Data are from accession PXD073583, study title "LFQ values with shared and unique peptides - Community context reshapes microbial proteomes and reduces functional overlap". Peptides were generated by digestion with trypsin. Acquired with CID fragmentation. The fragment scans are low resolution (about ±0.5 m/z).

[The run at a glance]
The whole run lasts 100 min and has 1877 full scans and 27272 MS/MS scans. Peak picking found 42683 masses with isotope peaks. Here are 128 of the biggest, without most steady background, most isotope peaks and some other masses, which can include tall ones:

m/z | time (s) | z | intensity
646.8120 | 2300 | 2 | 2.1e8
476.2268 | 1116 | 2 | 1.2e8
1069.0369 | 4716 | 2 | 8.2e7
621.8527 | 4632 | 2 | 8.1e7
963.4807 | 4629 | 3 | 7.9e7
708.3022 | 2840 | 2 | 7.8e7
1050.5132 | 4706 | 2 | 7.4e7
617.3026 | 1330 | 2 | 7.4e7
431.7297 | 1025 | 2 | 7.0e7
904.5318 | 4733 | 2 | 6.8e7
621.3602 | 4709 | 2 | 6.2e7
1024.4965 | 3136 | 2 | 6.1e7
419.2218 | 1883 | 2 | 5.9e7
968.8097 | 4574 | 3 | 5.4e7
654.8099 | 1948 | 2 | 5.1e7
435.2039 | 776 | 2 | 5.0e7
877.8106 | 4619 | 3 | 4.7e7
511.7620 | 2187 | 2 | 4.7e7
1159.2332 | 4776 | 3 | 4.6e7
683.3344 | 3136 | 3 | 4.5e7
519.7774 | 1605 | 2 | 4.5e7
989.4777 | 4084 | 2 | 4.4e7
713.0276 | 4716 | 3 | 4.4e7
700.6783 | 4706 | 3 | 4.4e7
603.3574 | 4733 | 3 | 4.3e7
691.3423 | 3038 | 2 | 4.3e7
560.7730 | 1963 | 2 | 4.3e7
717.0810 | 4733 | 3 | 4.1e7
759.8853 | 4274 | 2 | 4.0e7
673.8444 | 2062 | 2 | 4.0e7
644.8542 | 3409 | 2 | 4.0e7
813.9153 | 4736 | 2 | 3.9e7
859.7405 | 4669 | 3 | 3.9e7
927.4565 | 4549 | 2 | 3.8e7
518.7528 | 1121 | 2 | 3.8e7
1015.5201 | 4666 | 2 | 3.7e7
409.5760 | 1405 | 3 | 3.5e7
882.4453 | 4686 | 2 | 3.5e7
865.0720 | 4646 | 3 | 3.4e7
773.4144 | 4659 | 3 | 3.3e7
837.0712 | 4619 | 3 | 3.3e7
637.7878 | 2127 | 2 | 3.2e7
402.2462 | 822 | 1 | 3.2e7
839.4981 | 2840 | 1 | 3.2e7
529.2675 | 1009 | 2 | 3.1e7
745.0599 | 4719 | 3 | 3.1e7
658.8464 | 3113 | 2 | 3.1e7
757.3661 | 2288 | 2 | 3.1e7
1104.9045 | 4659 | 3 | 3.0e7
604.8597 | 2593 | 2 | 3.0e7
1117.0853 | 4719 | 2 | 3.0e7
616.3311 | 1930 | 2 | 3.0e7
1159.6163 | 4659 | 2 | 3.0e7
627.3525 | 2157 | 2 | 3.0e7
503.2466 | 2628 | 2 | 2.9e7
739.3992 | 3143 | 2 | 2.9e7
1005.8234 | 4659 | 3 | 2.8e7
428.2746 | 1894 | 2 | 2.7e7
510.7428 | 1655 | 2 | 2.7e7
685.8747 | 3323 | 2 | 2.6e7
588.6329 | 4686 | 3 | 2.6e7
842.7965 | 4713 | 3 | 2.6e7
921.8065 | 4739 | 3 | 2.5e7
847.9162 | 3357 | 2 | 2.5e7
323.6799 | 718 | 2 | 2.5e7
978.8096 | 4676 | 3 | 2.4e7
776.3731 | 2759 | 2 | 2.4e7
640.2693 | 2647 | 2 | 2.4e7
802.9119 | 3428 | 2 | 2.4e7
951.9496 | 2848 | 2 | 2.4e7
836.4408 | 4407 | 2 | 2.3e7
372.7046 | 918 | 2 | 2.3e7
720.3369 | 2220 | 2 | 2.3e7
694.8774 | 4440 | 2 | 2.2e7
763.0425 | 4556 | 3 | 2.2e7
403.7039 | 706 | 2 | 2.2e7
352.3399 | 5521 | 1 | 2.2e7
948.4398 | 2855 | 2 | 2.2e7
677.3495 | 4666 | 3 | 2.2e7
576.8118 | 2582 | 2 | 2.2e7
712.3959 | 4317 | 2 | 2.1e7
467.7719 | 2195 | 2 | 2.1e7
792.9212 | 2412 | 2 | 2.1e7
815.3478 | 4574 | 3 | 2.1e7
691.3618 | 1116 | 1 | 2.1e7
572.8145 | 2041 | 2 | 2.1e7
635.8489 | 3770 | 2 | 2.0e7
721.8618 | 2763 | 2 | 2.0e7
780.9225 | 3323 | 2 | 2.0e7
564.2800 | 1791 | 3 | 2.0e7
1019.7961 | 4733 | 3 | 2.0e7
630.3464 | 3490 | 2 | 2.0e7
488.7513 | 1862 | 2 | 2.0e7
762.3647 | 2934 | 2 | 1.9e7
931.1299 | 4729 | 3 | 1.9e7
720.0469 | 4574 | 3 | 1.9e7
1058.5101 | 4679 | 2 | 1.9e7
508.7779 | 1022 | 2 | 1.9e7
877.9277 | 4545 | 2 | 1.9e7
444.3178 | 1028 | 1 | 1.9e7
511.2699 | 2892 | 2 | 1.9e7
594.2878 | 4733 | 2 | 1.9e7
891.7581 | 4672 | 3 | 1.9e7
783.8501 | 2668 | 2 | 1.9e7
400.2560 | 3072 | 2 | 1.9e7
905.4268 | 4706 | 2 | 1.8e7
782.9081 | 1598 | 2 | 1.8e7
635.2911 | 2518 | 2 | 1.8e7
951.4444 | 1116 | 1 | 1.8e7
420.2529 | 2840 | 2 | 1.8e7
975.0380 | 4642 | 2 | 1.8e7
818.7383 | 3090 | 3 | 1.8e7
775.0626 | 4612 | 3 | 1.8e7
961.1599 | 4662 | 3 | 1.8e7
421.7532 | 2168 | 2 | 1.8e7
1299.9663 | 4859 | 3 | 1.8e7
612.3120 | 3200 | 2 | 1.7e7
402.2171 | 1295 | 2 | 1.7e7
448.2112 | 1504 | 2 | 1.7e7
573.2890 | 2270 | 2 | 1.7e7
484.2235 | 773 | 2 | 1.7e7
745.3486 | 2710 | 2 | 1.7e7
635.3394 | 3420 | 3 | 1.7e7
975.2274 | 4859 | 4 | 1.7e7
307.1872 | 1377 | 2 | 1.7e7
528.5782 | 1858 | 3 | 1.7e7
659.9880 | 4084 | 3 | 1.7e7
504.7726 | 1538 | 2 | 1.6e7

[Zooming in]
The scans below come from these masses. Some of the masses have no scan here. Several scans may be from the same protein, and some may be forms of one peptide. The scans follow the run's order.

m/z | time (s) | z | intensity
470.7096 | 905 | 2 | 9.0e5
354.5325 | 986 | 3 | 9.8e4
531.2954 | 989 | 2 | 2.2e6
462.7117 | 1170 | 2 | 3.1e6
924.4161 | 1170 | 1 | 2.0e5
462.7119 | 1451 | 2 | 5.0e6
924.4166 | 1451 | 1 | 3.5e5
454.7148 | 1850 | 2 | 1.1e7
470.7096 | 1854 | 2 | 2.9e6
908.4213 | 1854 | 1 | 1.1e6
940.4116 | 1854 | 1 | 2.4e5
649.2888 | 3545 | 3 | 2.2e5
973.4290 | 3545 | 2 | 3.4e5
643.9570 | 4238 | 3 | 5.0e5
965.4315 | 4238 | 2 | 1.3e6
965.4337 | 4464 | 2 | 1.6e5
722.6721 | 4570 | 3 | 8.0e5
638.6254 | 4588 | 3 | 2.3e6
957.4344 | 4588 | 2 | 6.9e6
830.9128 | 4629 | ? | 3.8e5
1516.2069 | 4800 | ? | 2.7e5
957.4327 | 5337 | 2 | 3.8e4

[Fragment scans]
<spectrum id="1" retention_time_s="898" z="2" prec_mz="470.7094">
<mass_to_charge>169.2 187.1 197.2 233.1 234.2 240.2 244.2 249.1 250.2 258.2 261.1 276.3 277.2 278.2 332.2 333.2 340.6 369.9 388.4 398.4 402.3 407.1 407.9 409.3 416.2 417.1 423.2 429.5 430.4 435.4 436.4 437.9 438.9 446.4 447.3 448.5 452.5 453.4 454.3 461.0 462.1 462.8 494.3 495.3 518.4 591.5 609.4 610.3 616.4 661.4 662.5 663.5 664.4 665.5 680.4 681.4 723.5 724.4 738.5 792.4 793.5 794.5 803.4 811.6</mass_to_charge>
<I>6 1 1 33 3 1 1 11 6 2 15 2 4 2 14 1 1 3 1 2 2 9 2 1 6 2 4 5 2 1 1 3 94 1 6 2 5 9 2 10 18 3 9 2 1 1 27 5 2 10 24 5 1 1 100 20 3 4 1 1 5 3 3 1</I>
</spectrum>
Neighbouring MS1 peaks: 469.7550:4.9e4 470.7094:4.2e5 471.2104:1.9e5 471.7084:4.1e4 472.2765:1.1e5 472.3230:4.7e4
Hits:
1) M[Oxidation]IADAM[Oxidation]EK	very strong
Source protein: Chaperonin GroEL (groEL, A0A1M5YVS5, Butyrivibrio fibrisolvens)
Labelled peaks:
mz,ion
233.1,a2+
261.1,b2+
332.2,b3+
423.2,y3+
447.3,b4+
448.5,b4+ 13C
462.1,prec-H2O++
494.3,y4+
495.3,y4+ 13C
609.4,y5+
610.3,y5+ 13C
680.4,y6+
681.4,y6+ 13C
793.5,y7+

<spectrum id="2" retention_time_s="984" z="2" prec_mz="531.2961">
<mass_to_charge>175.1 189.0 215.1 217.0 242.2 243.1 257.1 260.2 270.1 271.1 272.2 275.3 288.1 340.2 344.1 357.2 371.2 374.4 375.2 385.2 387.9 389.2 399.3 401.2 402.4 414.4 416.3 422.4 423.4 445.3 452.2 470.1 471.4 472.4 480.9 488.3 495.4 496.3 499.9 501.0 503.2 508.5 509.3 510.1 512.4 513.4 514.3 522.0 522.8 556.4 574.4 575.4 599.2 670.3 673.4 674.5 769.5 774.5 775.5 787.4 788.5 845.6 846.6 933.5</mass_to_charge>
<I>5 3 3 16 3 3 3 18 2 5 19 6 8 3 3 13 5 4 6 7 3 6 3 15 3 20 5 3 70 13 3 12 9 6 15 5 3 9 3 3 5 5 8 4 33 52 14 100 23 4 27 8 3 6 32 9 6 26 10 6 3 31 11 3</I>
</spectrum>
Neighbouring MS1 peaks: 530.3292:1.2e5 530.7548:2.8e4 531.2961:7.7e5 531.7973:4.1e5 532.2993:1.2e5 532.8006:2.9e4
Hits:
1) TDATVEAVKK	very strong
Source protein: Chaperonin GroEL (groEL, A0A1M5YVS5, Butyrivibrio fibrisolvens)
Labelled peaks:
mz,ion
189.0,a2+
217.0,b2+
257.1,y2-H2O+
260.2,a3+
270.1,b3-H2O+
275.3,y2+
288.1,b3+
357.2,y3-NH3+
371.2,b4-H2O+
374.4,y3+
387.9,y7++
389.2,b4+
414.4,y8-H2O++
423.4,y8++
445.3,y4+
480.9,y9++
488.3,b5+
522.0,prec-H2O++
556.4,y5-H2O+
574.4,y5+
575.4,y5+ 13C
599.2,b6-H2O+
670.3,b7-H2O+
673.4,y6+
674.5,y6+ 13C
769.5,b8-H2O+
774.5,y7+
775.5,y7+ 13C
787.4,b8+
788.5,b8+ 13C
845.6,y8+
846.6,y8+ 13C

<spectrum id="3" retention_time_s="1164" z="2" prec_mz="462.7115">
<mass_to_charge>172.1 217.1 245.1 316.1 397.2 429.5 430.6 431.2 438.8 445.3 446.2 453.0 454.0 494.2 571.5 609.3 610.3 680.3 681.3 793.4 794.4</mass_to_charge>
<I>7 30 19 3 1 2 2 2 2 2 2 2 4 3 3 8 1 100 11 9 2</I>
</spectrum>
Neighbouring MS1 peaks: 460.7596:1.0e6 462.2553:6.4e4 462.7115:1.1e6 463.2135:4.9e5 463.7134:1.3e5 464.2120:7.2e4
Compared with scan 1, this peptide measures about 16.00 Da lighter. Recurring here: scan 1's y4+, y5+, y6+ and y7+. Moved by the same mass: scan 1's b2+ to 245.1, b3+ to 316.1, b4+ to 431.2.
Hits:
1) MIADAM[Oxidation]EK	very strong
Source protein: Chaperonin GroEL (groEL, A0A1M5YVS5, Butyrivibrio fibrisolvens)
Labelled peaks:
mz,ion
217.1,a2+
245.1,b2+
316.1,b3+
431.2,b4+
494.2,y4+
609.3,y5+
610.3,y5+ 13C
680.3,y6+
681.3,y6+ 13C
793.4,y7+
794.4,y7+ 13C

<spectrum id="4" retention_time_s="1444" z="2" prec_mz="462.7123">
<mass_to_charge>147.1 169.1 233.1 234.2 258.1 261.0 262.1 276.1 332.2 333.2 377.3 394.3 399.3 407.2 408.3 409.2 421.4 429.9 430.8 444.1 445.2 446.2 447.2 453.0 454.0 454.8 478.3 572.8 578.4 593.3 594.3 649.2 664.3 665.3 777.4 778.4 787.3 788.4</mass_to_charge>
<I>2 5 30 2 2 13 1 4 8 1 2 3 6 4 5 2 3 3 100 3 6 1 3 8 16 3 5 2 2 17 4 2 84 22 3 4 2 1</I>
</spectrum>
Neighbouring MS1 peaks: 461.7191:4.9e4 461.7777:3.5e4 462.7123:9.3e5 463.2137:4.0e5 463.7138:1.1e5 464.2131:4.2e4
Relative to scan 1, this peptide measures about 15.99 Da lighter. Shared peaks include that scan's b2+, b3+ and b4+. Shifted by that mass: that scan's y3+ to 407.2, y4+ to 478.3, y5+ to 593.3, y6+ to 664.3, y7+ to 777.4.
Hits:
1) M[Oxidation]IADAMEK	very strong
Source protein: Chaperonin GroEL (groEL, A0A1M5YVS5, Butyrivibrio fibrisolvens)
Labelled peaks:
mz,ion
147.1,y1+
233.1,a2+
261.0,b2+
276.1,y2+
332.2,b3+
407.2,y3+
447.2,b4+
454.0,prec-H2O++
478.3,y4+
593.3,y5+
594.3,y5+ 13C
649.2,b6+
664.3,y6+
665.3,y6+ 13C
777.4,y7+
778.4,b7+

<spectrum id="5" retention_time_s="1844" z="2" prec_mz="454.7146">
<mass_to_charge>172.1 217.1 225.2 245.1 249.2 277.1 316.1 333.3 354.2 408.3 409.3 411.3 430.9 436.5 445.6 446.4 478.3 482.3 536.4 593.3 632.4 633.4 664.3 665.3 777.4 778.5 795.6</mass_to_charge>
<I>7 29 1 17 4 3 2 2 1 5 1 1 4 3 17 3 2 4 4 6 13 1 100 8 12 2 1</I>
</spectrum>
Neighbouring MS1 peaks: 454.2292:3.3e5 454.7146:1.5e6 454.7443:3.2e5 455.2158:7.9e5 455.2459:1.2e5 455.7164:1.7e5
Compared with scan 3, the neutral mass is about 15.99 Da lighter. Shared peaks include that scan's b2+ and b3+. Moved by the same mass: that scan's y4+ to 478.3, y5+ to 593.3, y6+ to 664.3, y7+ to 777.4.
Hits:
1) MIADAMEK	very strong
Source protein: Chaperonin GroEL (groEL, A0A1M5YVS5, Butyrivibrio fibrisolvens)
Labelled peaks:
mz,ion
217.1,a2+
245.1,b2+
316.1,b3+
445.6,prec-H2O++
478.3,y4+
593.3,y5+
664.3,y6+
665.3,y6+ 13C
777.4,y7+
778.5,y7+ 13C

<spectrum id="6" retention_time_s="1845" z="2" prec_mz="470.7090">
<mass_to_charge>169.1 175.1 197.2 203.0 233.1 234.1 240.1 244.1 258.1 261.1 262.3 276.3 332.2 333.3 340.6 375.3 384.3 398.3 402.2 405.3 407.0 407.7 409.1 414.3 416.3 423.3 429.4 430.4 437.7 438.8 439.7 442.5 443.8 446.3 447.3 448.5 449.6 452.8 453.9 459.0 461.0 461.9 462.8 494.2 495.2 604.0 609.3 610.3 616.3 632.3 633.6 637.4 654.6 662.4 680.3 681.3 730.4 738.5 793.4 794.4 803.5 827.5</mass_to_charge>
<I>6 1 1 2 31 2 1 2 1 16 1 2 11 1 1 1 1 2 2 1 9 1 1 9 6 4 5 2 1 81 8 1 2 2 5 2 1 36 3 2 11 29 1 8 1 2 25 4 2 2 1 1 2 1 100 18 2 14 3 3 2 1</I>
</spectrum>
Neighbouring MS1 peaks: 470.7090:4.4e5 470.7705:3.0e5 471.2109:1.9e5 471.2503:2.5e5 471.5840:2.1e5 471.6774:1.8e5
The same precursor as scan 1, but 16 min later. Shared peaks include scan 1's b2+, b3+, b4+, y3+, y4+, y5+, y6+ and y7+.
Hits:
1) M[Oxidation]IADAM[Oxidation]EK	very strong
Source protein: Chaperonin GroEL (groEL, A0A1M5YVS5, Butyrivibrio fibrisolvens)
Labelled peaks:
mz,ion
233.1,a2+
261.1,b2+
332.2,b3+
423.3,y3+
447.3,b4+
461.9,prec-H2O++
494.2,y4+
495.2,y4+ 13C
609.3,y5+
610.3,y5+ 13C
680.3,y6+
681.3,y6+ 13C
793.4,y7+
794.4,b7+

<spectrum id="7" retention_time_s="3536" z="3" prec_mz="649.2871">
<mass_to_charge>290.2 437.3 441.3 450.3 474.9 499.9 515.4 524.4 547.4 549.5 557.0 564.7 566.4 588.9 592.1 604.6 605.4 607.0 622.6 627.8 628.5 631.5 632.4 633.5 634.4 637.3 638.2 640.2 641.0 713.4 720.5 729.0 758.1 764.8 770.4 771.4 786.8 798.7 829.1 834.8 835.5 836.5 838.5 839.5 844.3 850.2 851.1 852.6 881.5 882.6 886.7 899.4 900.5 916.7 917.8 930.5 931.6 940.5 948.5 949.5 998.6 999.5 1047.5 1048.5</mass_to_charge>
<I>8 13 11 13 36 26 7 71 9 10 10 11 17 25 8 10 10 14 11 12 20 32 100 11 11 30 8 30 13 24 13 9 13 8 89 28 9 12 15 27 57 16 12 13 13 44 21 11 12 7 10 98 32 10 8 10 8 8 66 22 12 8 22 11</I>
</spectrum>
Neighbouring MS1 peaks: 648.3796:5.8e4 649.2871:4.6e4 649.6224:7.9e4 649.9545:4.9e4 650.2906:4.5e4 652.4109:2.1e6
Hits:
1) TM[Oxidation]QTELDLVEGM[Oxidation]EFDR	very strong
Source protein: Chaperonin GroEL (groEL, A0A1M5YVS5, Butyrivibrio fibrisolvens)
Labelled peaks:
mz,ion
290.2,y2+
437.3,y3+
450.3,a4+ or y7++
474.9,b8++
499.9,y8++
515.4,b9-H2O++
524.4,b9++
566.4,y4+
588.9,b10++
713.4,y5+
720.5,b6+
770.4,y6+
771.4,y6+ 13C
829.1,b14++
835.5,b7+
836.5,b7+ 13C
886.7,b15++
899.4,y7+
900.5,y7+ 13C
930.5,b8-H2O+
948.5,b8+
949.5,b8+ 13C
998.6,y8+
999.5,y8+ 13C
1047.5,b9+
1048.5,b9+ 13C

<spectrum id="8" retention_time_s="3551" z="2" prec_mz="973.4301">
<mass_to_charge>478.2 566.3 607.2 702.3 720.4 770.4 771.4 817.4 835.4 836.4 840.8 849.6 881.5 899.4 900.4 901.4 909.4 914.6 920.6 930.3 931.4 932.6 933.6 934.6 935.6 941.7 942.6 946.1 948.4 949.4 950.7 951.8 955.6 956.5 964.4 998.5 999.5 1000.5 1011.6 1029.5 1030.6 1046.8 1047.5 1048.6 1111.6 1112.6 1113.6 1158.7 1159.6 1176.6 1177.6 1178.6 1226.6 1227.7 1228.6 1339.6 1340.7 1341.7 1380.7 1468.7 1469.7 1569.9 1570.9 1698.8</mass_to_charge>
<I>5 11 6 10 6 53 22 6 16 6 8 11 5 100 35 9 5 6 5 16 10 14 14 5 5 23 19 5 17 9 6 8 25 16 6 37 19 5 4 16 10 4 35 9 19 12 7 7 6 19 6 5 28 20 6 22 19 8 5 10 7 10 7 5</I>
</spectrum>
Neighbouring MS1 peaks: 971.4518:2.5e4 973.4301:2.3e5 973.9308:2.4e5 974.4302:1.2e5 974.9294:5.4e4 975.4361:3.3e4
The same neutral mass as scan 7, in a different charge state and at about the same time. Shared peaks include scan 7's b6+, b7+, b8+, b9+, y4+, y6+, y7+ and y8+.
Hits:
1) TM[Oxidation]QTELDLVEGM[Oxidation]EFDR	very strong
Source protein: Chaperonin GroEL (groEL, A0A1M5YVS5, Butyrivibrio fibrisolvens)
Labelled peaks:
mz,ion
478.2,b4+
566.3,y4+
607.2,b5+
702.3,b6-H2O+
720.4,b6+
770.4,y6+
771.4,y6+ 13C
817.4,b7-H2O+
835.4,b7+
836.4,b7+ 13C
849.6,y14++
881.5,y7-H2O+
899.4,y7+
900.4,y7+ 13C
948.4,b8+
949.4,b8+ 13C
964.4,prec-H2O++
998.5,y8+
999.5,y8+ 13C
1029.5,b9-H2O+
1030.6,b9-H2O+ 13C
1047.5,b9+
1048.6,b9+ 13C
1111.6,y9+
1112.6,y9+ 13C
1158.7,b10-H2O+
1176.6,b10+
1177.6,b10+ 13C
1226.6,y10+
1227.7,y10+ 13C
1339.6,y11+
1340.7,y11+ 13C
1380.7,b12+
1468.7,y12+
1469.7,y12+ 13C
1569.9,y13+
1570.9,y13+ 13C

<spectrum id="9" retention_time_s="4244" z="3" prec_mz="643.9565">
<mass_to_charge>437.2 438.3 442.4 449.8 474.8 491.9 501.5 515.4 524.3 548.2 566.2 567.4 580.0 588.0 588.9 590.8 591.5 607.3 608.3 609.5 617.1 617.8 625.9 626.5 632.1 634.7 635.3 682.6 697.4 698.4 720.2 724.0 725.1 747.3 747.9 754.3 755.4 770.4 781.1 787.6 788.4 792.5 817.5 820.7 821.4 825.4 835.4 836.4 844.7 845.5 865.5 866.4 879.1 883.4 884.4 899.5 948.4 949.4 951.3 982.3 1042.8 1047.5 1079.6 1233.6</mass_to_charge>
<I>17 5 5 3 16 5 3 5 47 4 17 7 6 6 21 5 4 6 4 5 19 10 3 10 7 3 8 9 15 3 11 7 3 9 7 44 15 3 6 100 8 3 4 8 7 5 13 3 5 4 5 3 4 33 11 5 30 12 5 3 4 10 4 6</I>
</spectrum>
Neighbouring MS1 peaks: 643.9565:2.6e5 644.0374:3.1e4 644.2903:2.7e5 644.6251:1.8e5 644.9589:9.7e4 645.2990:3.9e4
Against scan 7, this peptide measures about 15.99 Da lighter. Shared peaks include that scan's b7+, b8+, b8++, b9+, b9++, b10++, y3+ and y4+. Moved by the same mass, divided by the ion's charge: that scan's y5+ to 697.4, y6+ to 754.3, y7+ to 883.4, y8+ to 982.3, y8++ to 491.9.
Hits:
1) TM[Oxidation]QTELDLVEGMEFDR	very strong
Source protein: Chaperonin GroEL (groEL, A0A1M5YVS5, Butyrivibrio fibrisolvens)
Labelled peaks:
mz,ion
437.2,y3+
438.3,y3+ 13C
474.8,b8++
491.9,y8++
524.3,b9++
566.2,y4+
567.4,y4+ 13C
588.9,b10++
607.3,b5+
617.1,b11++
682.6,b12++
697.4,y5+
698.4,y5+ 13C
720.2,b6+
747.3,b13++
754.3,y6+
755.4,y6+ 13C
835.4,b7+
836.4,b7+ 13C
883.4,y7+
884.4,y7+ 13C
948.4,b8+
949.4,b8+ 13C
982.3,y8+
1047.5,b9+
1233.6,b11+

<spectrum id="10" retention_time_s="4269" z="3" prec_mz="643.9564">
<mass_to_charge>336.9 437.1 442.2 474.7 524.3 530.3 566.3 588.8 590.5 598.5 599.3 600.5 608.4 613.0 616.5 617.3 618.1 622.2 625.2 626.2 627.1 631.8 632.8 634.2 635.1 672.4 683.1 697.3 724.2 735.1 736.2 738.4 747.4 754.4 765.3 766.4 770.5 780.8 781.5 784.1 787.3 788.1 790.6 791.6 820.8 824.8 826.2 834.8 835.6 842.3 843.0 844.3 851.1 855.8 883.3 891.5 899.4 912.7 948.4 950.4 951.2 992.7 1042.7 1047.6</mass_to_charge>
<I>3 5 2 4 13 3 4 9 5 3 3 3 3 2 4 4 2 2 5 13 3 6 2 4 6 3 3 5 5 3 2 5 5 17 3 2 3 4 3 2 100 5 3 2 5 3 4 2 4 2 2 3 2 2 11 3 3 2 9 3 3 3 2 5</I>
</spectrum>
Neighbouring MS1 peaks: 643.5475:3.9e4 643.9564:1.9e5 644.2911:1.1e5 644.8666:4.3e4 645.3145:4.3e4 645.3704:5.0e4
The same precursor as scan 9 and at about the same time. Recurring here: scan 9's b8+, b9+, b9++, b10++, y4+, y5+, y6+ and y7+.
Hits:
1) TM[Oxidation]QTELDLVEGMEFDR	strong
Source protein: Chaperonin GroEL (groEL, A0A1M5YVS5, Butyrivibrio fibrisolvens)
Labelled peaks:
mz,ion
524.3,b9++
566.3,y4+
588.8,b10++
697.3,y5+
754.4,y6+
883.3,y7+
948.4,b8+
1047.6,b9+

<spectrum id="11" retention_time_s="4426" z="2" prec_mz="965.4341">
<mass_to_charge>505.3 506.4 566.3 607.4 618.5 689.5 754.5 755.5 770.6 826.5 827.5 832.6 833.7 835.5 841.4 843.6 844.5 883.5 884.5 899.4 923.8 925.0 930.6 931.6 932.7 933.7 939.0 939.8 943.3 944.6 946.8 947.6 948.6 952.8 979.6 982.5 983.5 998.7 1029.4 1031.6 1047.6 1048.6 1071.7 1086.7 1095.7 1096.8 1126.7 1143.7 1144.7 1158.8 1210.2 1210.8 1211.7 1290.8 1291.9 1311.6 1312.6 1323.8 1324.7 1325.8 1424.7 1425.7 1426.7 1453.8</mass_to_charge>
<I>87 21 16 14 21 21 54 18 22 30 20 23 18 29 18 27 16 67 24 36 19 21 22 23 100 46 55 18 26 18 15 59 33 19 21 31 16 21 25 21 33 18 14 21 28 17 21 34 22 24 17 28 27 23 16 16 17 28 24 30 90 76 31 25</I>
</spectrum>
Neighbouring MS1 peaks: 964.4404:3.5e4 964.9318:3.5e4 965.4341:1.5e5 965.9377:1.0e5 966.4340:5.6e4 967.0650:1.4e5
The same neutral mass as scan 9, at another charge, but 3 min later. The peaks in common include scan 9's b5+, b7+, b9+, y4+, y6+, y7+ and y8+.
Hits:
1) TM[Oxidation]QTELDLVEGMEFDR	very strong
Source protein: Chaperonin GroEL (groEL, A0A1M5YVS5, Butyrivibrio fibrisolvens)
Labelled peaks:
mz,ion
566.3,y4+
607.4,b5+
754.5,y6+
755.5,y6+ 13C
835.5,b7+
883.5,y7+
884.5,y7+ 13C
930.6,b8-H2O+
931.6,b8-NH3+
982.5,y8+
983.5,y8+ 13C
1047.6,b9+
1048.6,b9+ 13C
1095.7,y9+
1096.8,y9+ 13C
1210.8,y10+
1211.7,y10+ 13C
1323.8,y11+
1324.7,y11+ 13C

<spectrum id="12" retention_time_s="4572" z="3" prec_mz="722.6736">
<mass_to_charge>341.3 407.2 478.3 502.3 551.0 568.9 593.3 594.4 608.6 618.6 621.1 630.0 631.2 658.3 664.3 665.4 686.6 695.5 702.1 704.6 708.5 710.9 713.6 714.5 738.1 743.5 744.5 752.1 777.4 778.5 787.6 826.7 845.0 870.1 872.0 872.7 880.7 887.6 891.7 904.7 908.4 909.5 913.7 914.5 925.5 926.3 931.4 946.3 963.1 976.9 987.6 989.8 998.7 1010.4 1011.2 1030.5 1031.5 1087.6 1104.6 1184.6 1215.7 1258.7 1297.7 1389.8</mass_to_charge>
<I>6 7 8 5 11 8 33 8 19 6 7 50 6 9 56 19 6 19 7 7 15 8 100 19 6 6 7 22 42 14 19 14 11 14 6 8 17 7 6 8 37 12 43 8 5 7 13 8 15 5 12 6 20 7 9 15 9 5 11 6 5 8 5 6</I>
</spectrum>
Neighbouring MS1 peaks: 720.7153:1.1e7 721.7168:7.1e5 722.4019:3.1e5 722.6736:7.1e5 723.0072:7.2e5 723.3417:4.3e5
Against scan 5, this peptide measures about 1257.58 Da heavier. Recurring here: that scan's y4+, y5+, y6+ and y7+.
Hits:
1) VAAVSSGDDEVGK[Carbamyl]MIADAMEK	strong
Source protein: Chaperonin GroEL (groEL, A0A1M5YVS5, Butyrivibrio fibrisolvens)
Labelled peaks:
mz,ion
341.3,b4+
407.2,y3+
478.3,y4+
568.9,y10++
593.3,y5+
594.4,y5+ 13C
618.6,y11++
630.0,b13++
664.3,y6+
665.4,y6+ 13C
695.5,b14++
752.1,b15++
777.4,y7+
778.5,y7+ 13C
787.6,b16++
826.7,y15++
845.0,b17++
870.1,y16++
880.7,b18++
908.4,y8+
909.5,y8+ 13C
913.7,y17++
931.4,b10+
946.3,b19++
963.1,y18++
998.7,y19++
1010.4,b20++
1030.5,b11+
1031.5,b11+ 13C
1087.6,b12+
1258.7,b13+
1389.8,b14+

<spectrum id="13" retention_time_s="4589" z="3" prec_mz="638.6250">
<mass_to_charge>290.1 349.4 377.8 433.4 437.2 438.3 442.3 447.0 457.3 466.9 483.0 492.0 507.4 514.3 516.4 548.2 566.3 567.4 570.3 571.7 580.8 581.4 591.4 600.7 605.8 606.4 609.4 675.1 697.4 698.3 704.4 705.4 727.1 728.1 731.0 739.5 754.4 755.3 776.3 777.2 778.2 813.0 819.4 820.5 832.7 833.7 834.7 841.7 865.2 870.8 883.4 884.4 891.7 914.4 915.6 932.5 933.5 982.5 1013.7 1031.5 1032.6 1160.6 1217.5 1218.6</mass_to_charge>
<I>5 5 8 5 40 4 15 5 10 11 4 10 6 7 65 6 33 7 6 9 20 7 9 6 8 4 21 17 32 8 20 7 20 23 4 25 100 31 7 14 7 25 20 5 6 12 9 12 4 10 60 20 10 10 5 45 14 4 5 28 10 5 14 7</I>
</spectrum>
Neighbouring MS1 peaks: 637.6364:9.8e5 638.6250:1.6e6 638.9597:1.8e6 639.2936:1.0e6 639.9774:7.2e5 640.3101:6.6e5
Relative to scan 10, the neutral mass is about 15.99 Da lighter. The peaks in common include scan 10's y4+, y5+, y6+ and y7+. Moved by the same mass, divided by the ion's charge: that scan's b8+ to 932.5, b9+ to 1031.5, b9++ to 516.4, b10++ to 580.8.
Hits:
1) TMQTELDLVEGMEFDR	very strong
Source protein: Chaperonin GroEL (groEL, A0A1M5YVS5, Butyrivibrio fibrisolvens)
Labelled peaks:
mz,ion
290.1,y2+
349.4,y5++
377.8,y6++
437.2,y3+
438.3,y3+ 13C
442.3,y7++
466.9,b8++
492.0,y8++
507.4,b9-H2O++
516.4,b9++
566.3,y4+
567.4,y4+ 13C
571.7,b10-H2O++
580.8,b10++
591.4,b5+
605.8,y10++
609.4,b11++
675.1,b12++
697.4,y5+
698.3,y5+ 13C
704.4,b6+
705.4,b6+ 13C
727.1,y12++
739.5,b13++
754.4,y6+
755.3,y6+ 13C
813.0,b14++
819.4,b7+
820.5,b7+ 13C
841.7,y14++
870.8,b15++
883.4,y7+
884.4,y7+ 13C
914.4,b8-H2O+
915.6,b8-H2O+ 13C
932.5,b8+
933.5,b8+ 13C
982.5,y8+
1031.5,b9+
1032.6,b9+ 13C
1160.6,b10+
1217.5,b11+
1218.6,b11+ 13C

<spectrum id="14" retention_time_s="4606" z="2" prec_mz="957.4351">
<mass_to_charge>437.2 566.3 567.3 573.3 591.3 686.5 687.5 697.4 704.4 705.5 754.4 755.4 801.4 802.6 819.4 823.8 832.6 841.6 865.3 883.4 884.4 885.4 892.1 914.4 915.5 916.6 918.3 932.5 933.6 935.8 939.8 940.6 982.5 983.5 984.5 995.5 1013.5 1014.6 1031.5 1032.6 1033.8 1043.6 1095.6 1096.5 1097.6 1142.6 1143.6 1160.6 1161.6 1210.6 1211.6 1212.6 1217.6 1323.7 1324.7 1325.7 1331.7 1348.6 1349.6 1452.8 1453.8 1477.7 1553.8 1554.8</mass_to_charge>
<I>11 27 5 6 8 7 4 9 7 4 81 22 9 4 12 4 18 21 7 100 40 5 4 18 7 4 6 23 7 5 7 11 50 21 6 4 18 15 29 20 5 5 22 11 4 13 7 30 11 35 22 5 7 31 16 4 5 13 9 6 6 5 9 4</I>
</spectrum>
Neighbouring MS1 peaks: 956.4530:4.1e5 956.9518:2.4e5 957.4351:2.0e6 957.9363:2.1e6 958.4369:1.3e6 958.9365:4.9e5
Same neutral mass as scan 13, at another charge and at about the same time. The peaks in common include scan 13's b11+, y3+, y4+, y5+, y6+, y7+, y8+ and y14++.
Hits:
1) TMQTELDLVEGMEFDR	very strong
Source protein: Chaperonin GroEL (groEL, A0A1M5YVS5, Butyrivibrio fibrisolvens)
Labelled peaks:
mz,ion
437.2,y3+
566.3,y4+
567.3,y4+ 13C
573.3,b5-H2O+
591.3,b5+
686.5,b6-H2O+
697.4,y5+
704.4,b6+
705.5,b6+ 13C
754.4,y6+
755.4,y6+ 13C
801.4,b7-H2O+
802.6,b7-H2O+ 13C
819.4,b7+
832.6,y14-H2O++
841.6,y14++
865.3,y7-H2O+
883.4,y7+
884.4,y7+ 13C
932.5,b8+
933.6,b8+ 13C
982.5,y8+
983.5,y8+ 13C
1013.5,b9-H2O+
1031.5,b9+
1032.6,b9+ 13C
1095.6,y9+
1096.5,y9+ 13C
1142.6,b10-H2O+
1160.6,b10+
1161.6,b10+ 13C
1210.6,y10+
1211.6,y10+ 13C
1217.6,b11+
1323.7,y11+
1324.7,y11+ 13C
1331.7,b12-NH3+
1348.6,b12+
1349.6,b12+ 13C
1452.8,y12+
1453.8,y12+ 13C
1477.7,b13+
1553.8,y13+
1554.8,y13+ 13C

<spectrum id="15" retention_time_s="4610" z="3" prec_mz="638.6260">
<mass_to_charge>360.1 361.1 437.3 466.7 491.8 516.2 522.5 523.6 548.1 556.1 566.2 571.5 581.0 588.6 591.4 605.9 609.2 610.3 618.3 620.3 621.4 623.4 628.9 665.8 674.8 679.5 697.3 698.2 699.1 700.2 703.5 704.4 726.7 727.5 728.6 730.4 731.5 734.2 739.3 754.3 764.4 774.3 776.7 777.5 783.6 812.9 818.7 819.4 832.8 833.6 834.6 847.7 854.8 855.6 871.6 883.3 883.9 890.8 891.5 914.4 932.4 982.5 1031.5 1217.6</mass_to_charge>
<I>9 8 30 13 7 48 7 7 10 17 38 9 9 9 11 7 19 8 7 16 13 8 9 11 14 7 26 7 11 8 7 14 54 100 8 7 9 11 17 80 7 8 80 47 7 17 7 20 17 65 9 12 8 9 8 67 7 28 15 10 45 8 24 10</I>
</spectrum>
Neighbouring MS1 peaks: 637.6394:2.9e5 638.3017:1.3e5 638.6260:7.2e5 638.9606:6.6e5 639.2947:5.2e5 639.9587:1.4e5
The same neutral mass as scan 14, in a different charge state and at about the same time. Shared peaks include that scan's b9+, b11+, y3+, y4+, y5+, y6+, y7+ and y8+.
Hits:
1) TMQTELDLVEGMEFDR	very strong
Source protein: Chaperonin GroEL (groEL, A0A1M5YVS5, Butyrivibrio fibrisolvens)
Labelled peaks:
mz,ion
437.3,y3+
466.7,b8++
491.8,y8++
516.2,b9++
566.2,y4+
581.0,b10++
591.4,b5+
605.9,y10++
609.2,b11++
665.8,b12-H2O++
674.8,b12++
697.3,y5+
698.2,y5+ 13C
704.4,b6+
726.7,y12++
730.4,b13-H2O++
739.3,b13++
754.3,y6+
812.9,b14++
819.4,b7+
883.3,y7+
932.4,b8+
982.5,y8+
1031.5,b9+
1217.6,b11+

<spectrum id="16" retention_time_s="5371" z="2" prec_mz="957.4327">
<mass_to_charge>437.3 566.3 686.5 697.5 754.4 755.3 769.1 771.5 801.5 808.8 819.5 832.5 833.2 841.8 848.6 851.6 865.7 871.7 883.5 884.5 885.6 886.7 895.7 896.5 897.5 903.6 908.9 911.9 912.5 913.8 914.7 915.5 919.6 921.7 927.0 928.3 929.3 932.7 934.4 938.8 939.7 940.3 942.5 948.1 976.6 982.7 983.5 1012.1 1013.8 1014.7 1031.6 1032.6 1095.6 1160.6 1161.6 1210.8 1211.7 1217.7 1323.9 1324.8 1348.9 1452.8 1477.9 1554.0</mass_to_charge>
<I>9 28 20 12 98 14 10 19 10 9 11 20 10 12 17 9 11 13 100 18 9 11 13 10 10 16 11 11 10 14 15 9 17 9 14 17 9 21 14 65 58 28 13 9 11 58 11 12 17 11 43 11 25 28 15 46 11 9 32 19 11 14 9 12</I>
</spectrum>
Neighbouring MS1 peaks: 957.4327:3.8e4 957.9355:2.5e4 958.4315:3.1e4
The same neutral mass as scan 13, in a different charge state, but 13 min later. Shared peaks include scan 13's b10+, b11+, y3+, y4+, y5+, y6+, y7+ and y8+.
Hits:
1) TMQTELDLVEGMEFDR	very strong
Source protein: Chaperonin GroEL (groEL, A0A1M5YVS5, Butyrivibrio fibrisolvens)
Labelled peaks:
mz,ion
437.3,y3+
566.3,y4+
697.5,y5+
754.4,y6+
755.3,y6+ 13C
801.5,b7-H2O+
819.5,b7+
883.5,y7+
884.5,y7+ 13C
982.7,y8+
983.5,y8+ 13C
1031.6,b9+
1032.6,b9+ 13C
1095.6,y9+
1160.6,b10+
1161.6,b10+ 13C
1210.8,y10+
1211.7,y10+ 13C
1217.7,b11+
1323.9,y11+
1324.8,y11+ 13C
1452.8,y12+

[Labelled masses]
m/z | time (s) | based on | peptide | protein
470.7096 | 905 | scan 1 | M[Oxidation]IADAM[Oxidation]EK | groEL
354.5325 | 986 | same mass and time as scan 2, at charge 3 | TDATVEAVKK | groEL
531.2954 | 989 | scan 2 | TDATVEAVKK | groEL
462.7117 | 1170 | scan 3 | MIADAM[Oxidation]EK | groEL
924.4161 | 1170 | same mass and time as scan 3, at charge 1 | MIADAM[Oxidation]EK | groEL
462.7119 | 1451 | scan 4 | M[Oxidation]IADAMEK | groEL
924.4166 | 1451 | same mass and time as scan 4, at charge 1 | M[Oxidation]IADAMEK | groEL
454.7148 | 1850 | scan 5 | MIADAMEK | groEL
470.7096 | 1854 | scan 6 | M[Oxidation]IADAM[Oxidation]EK | groEL
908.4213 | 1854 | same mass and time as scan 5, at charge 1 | MIADAMEK | groEL
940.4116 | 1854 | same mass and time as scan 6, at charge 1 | M[Oxidation]IADAM[Oxidation]EK | groEL
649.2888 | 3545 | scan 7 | TM[Oxidation]QTELDLVEGM[Oxidation]EFDR | groEL
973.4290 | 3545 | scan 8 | TM[Oxidation]QTELDLVEGM[Oxidation]EFDR | groEL
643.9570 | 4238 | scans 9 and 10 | TM[Oxidation]QTELDLVEGMEFDR | groEL
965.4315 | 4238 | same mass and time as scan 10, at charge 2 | TM[Oxidation]QTELDLVEGMEFDR | groEL
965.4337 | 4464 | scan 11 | TM[Oxidation]QTELDLVEGMEFDR | groEL
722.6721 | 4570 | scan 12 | VAAVSSGDDEVGK[Carbamyl]MIADAMEK | groEL
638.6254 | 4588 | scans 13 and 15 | TMQTELDLVEGMEFDR | groEL
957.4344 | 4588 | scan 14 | TMQTELDLVEGMEFDR | groEL
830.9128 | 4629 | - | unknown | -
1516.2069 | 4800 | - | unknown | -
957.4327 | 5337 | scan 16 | TMQTELDLVEGMEFDR | groEL

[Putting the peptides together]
- Scans 1, 2, 3, 4, 5, 6, 7, 8, 9, 10, 11, 12, 13, 14, 15 and 16: 4 peptides of Chaperonin GroEL (groEL, A0A1M5YVS5, Butyrivibrio fibrisolvens). These scans cover residues 123-132, 146-166 and 180-195 of its 538 residues.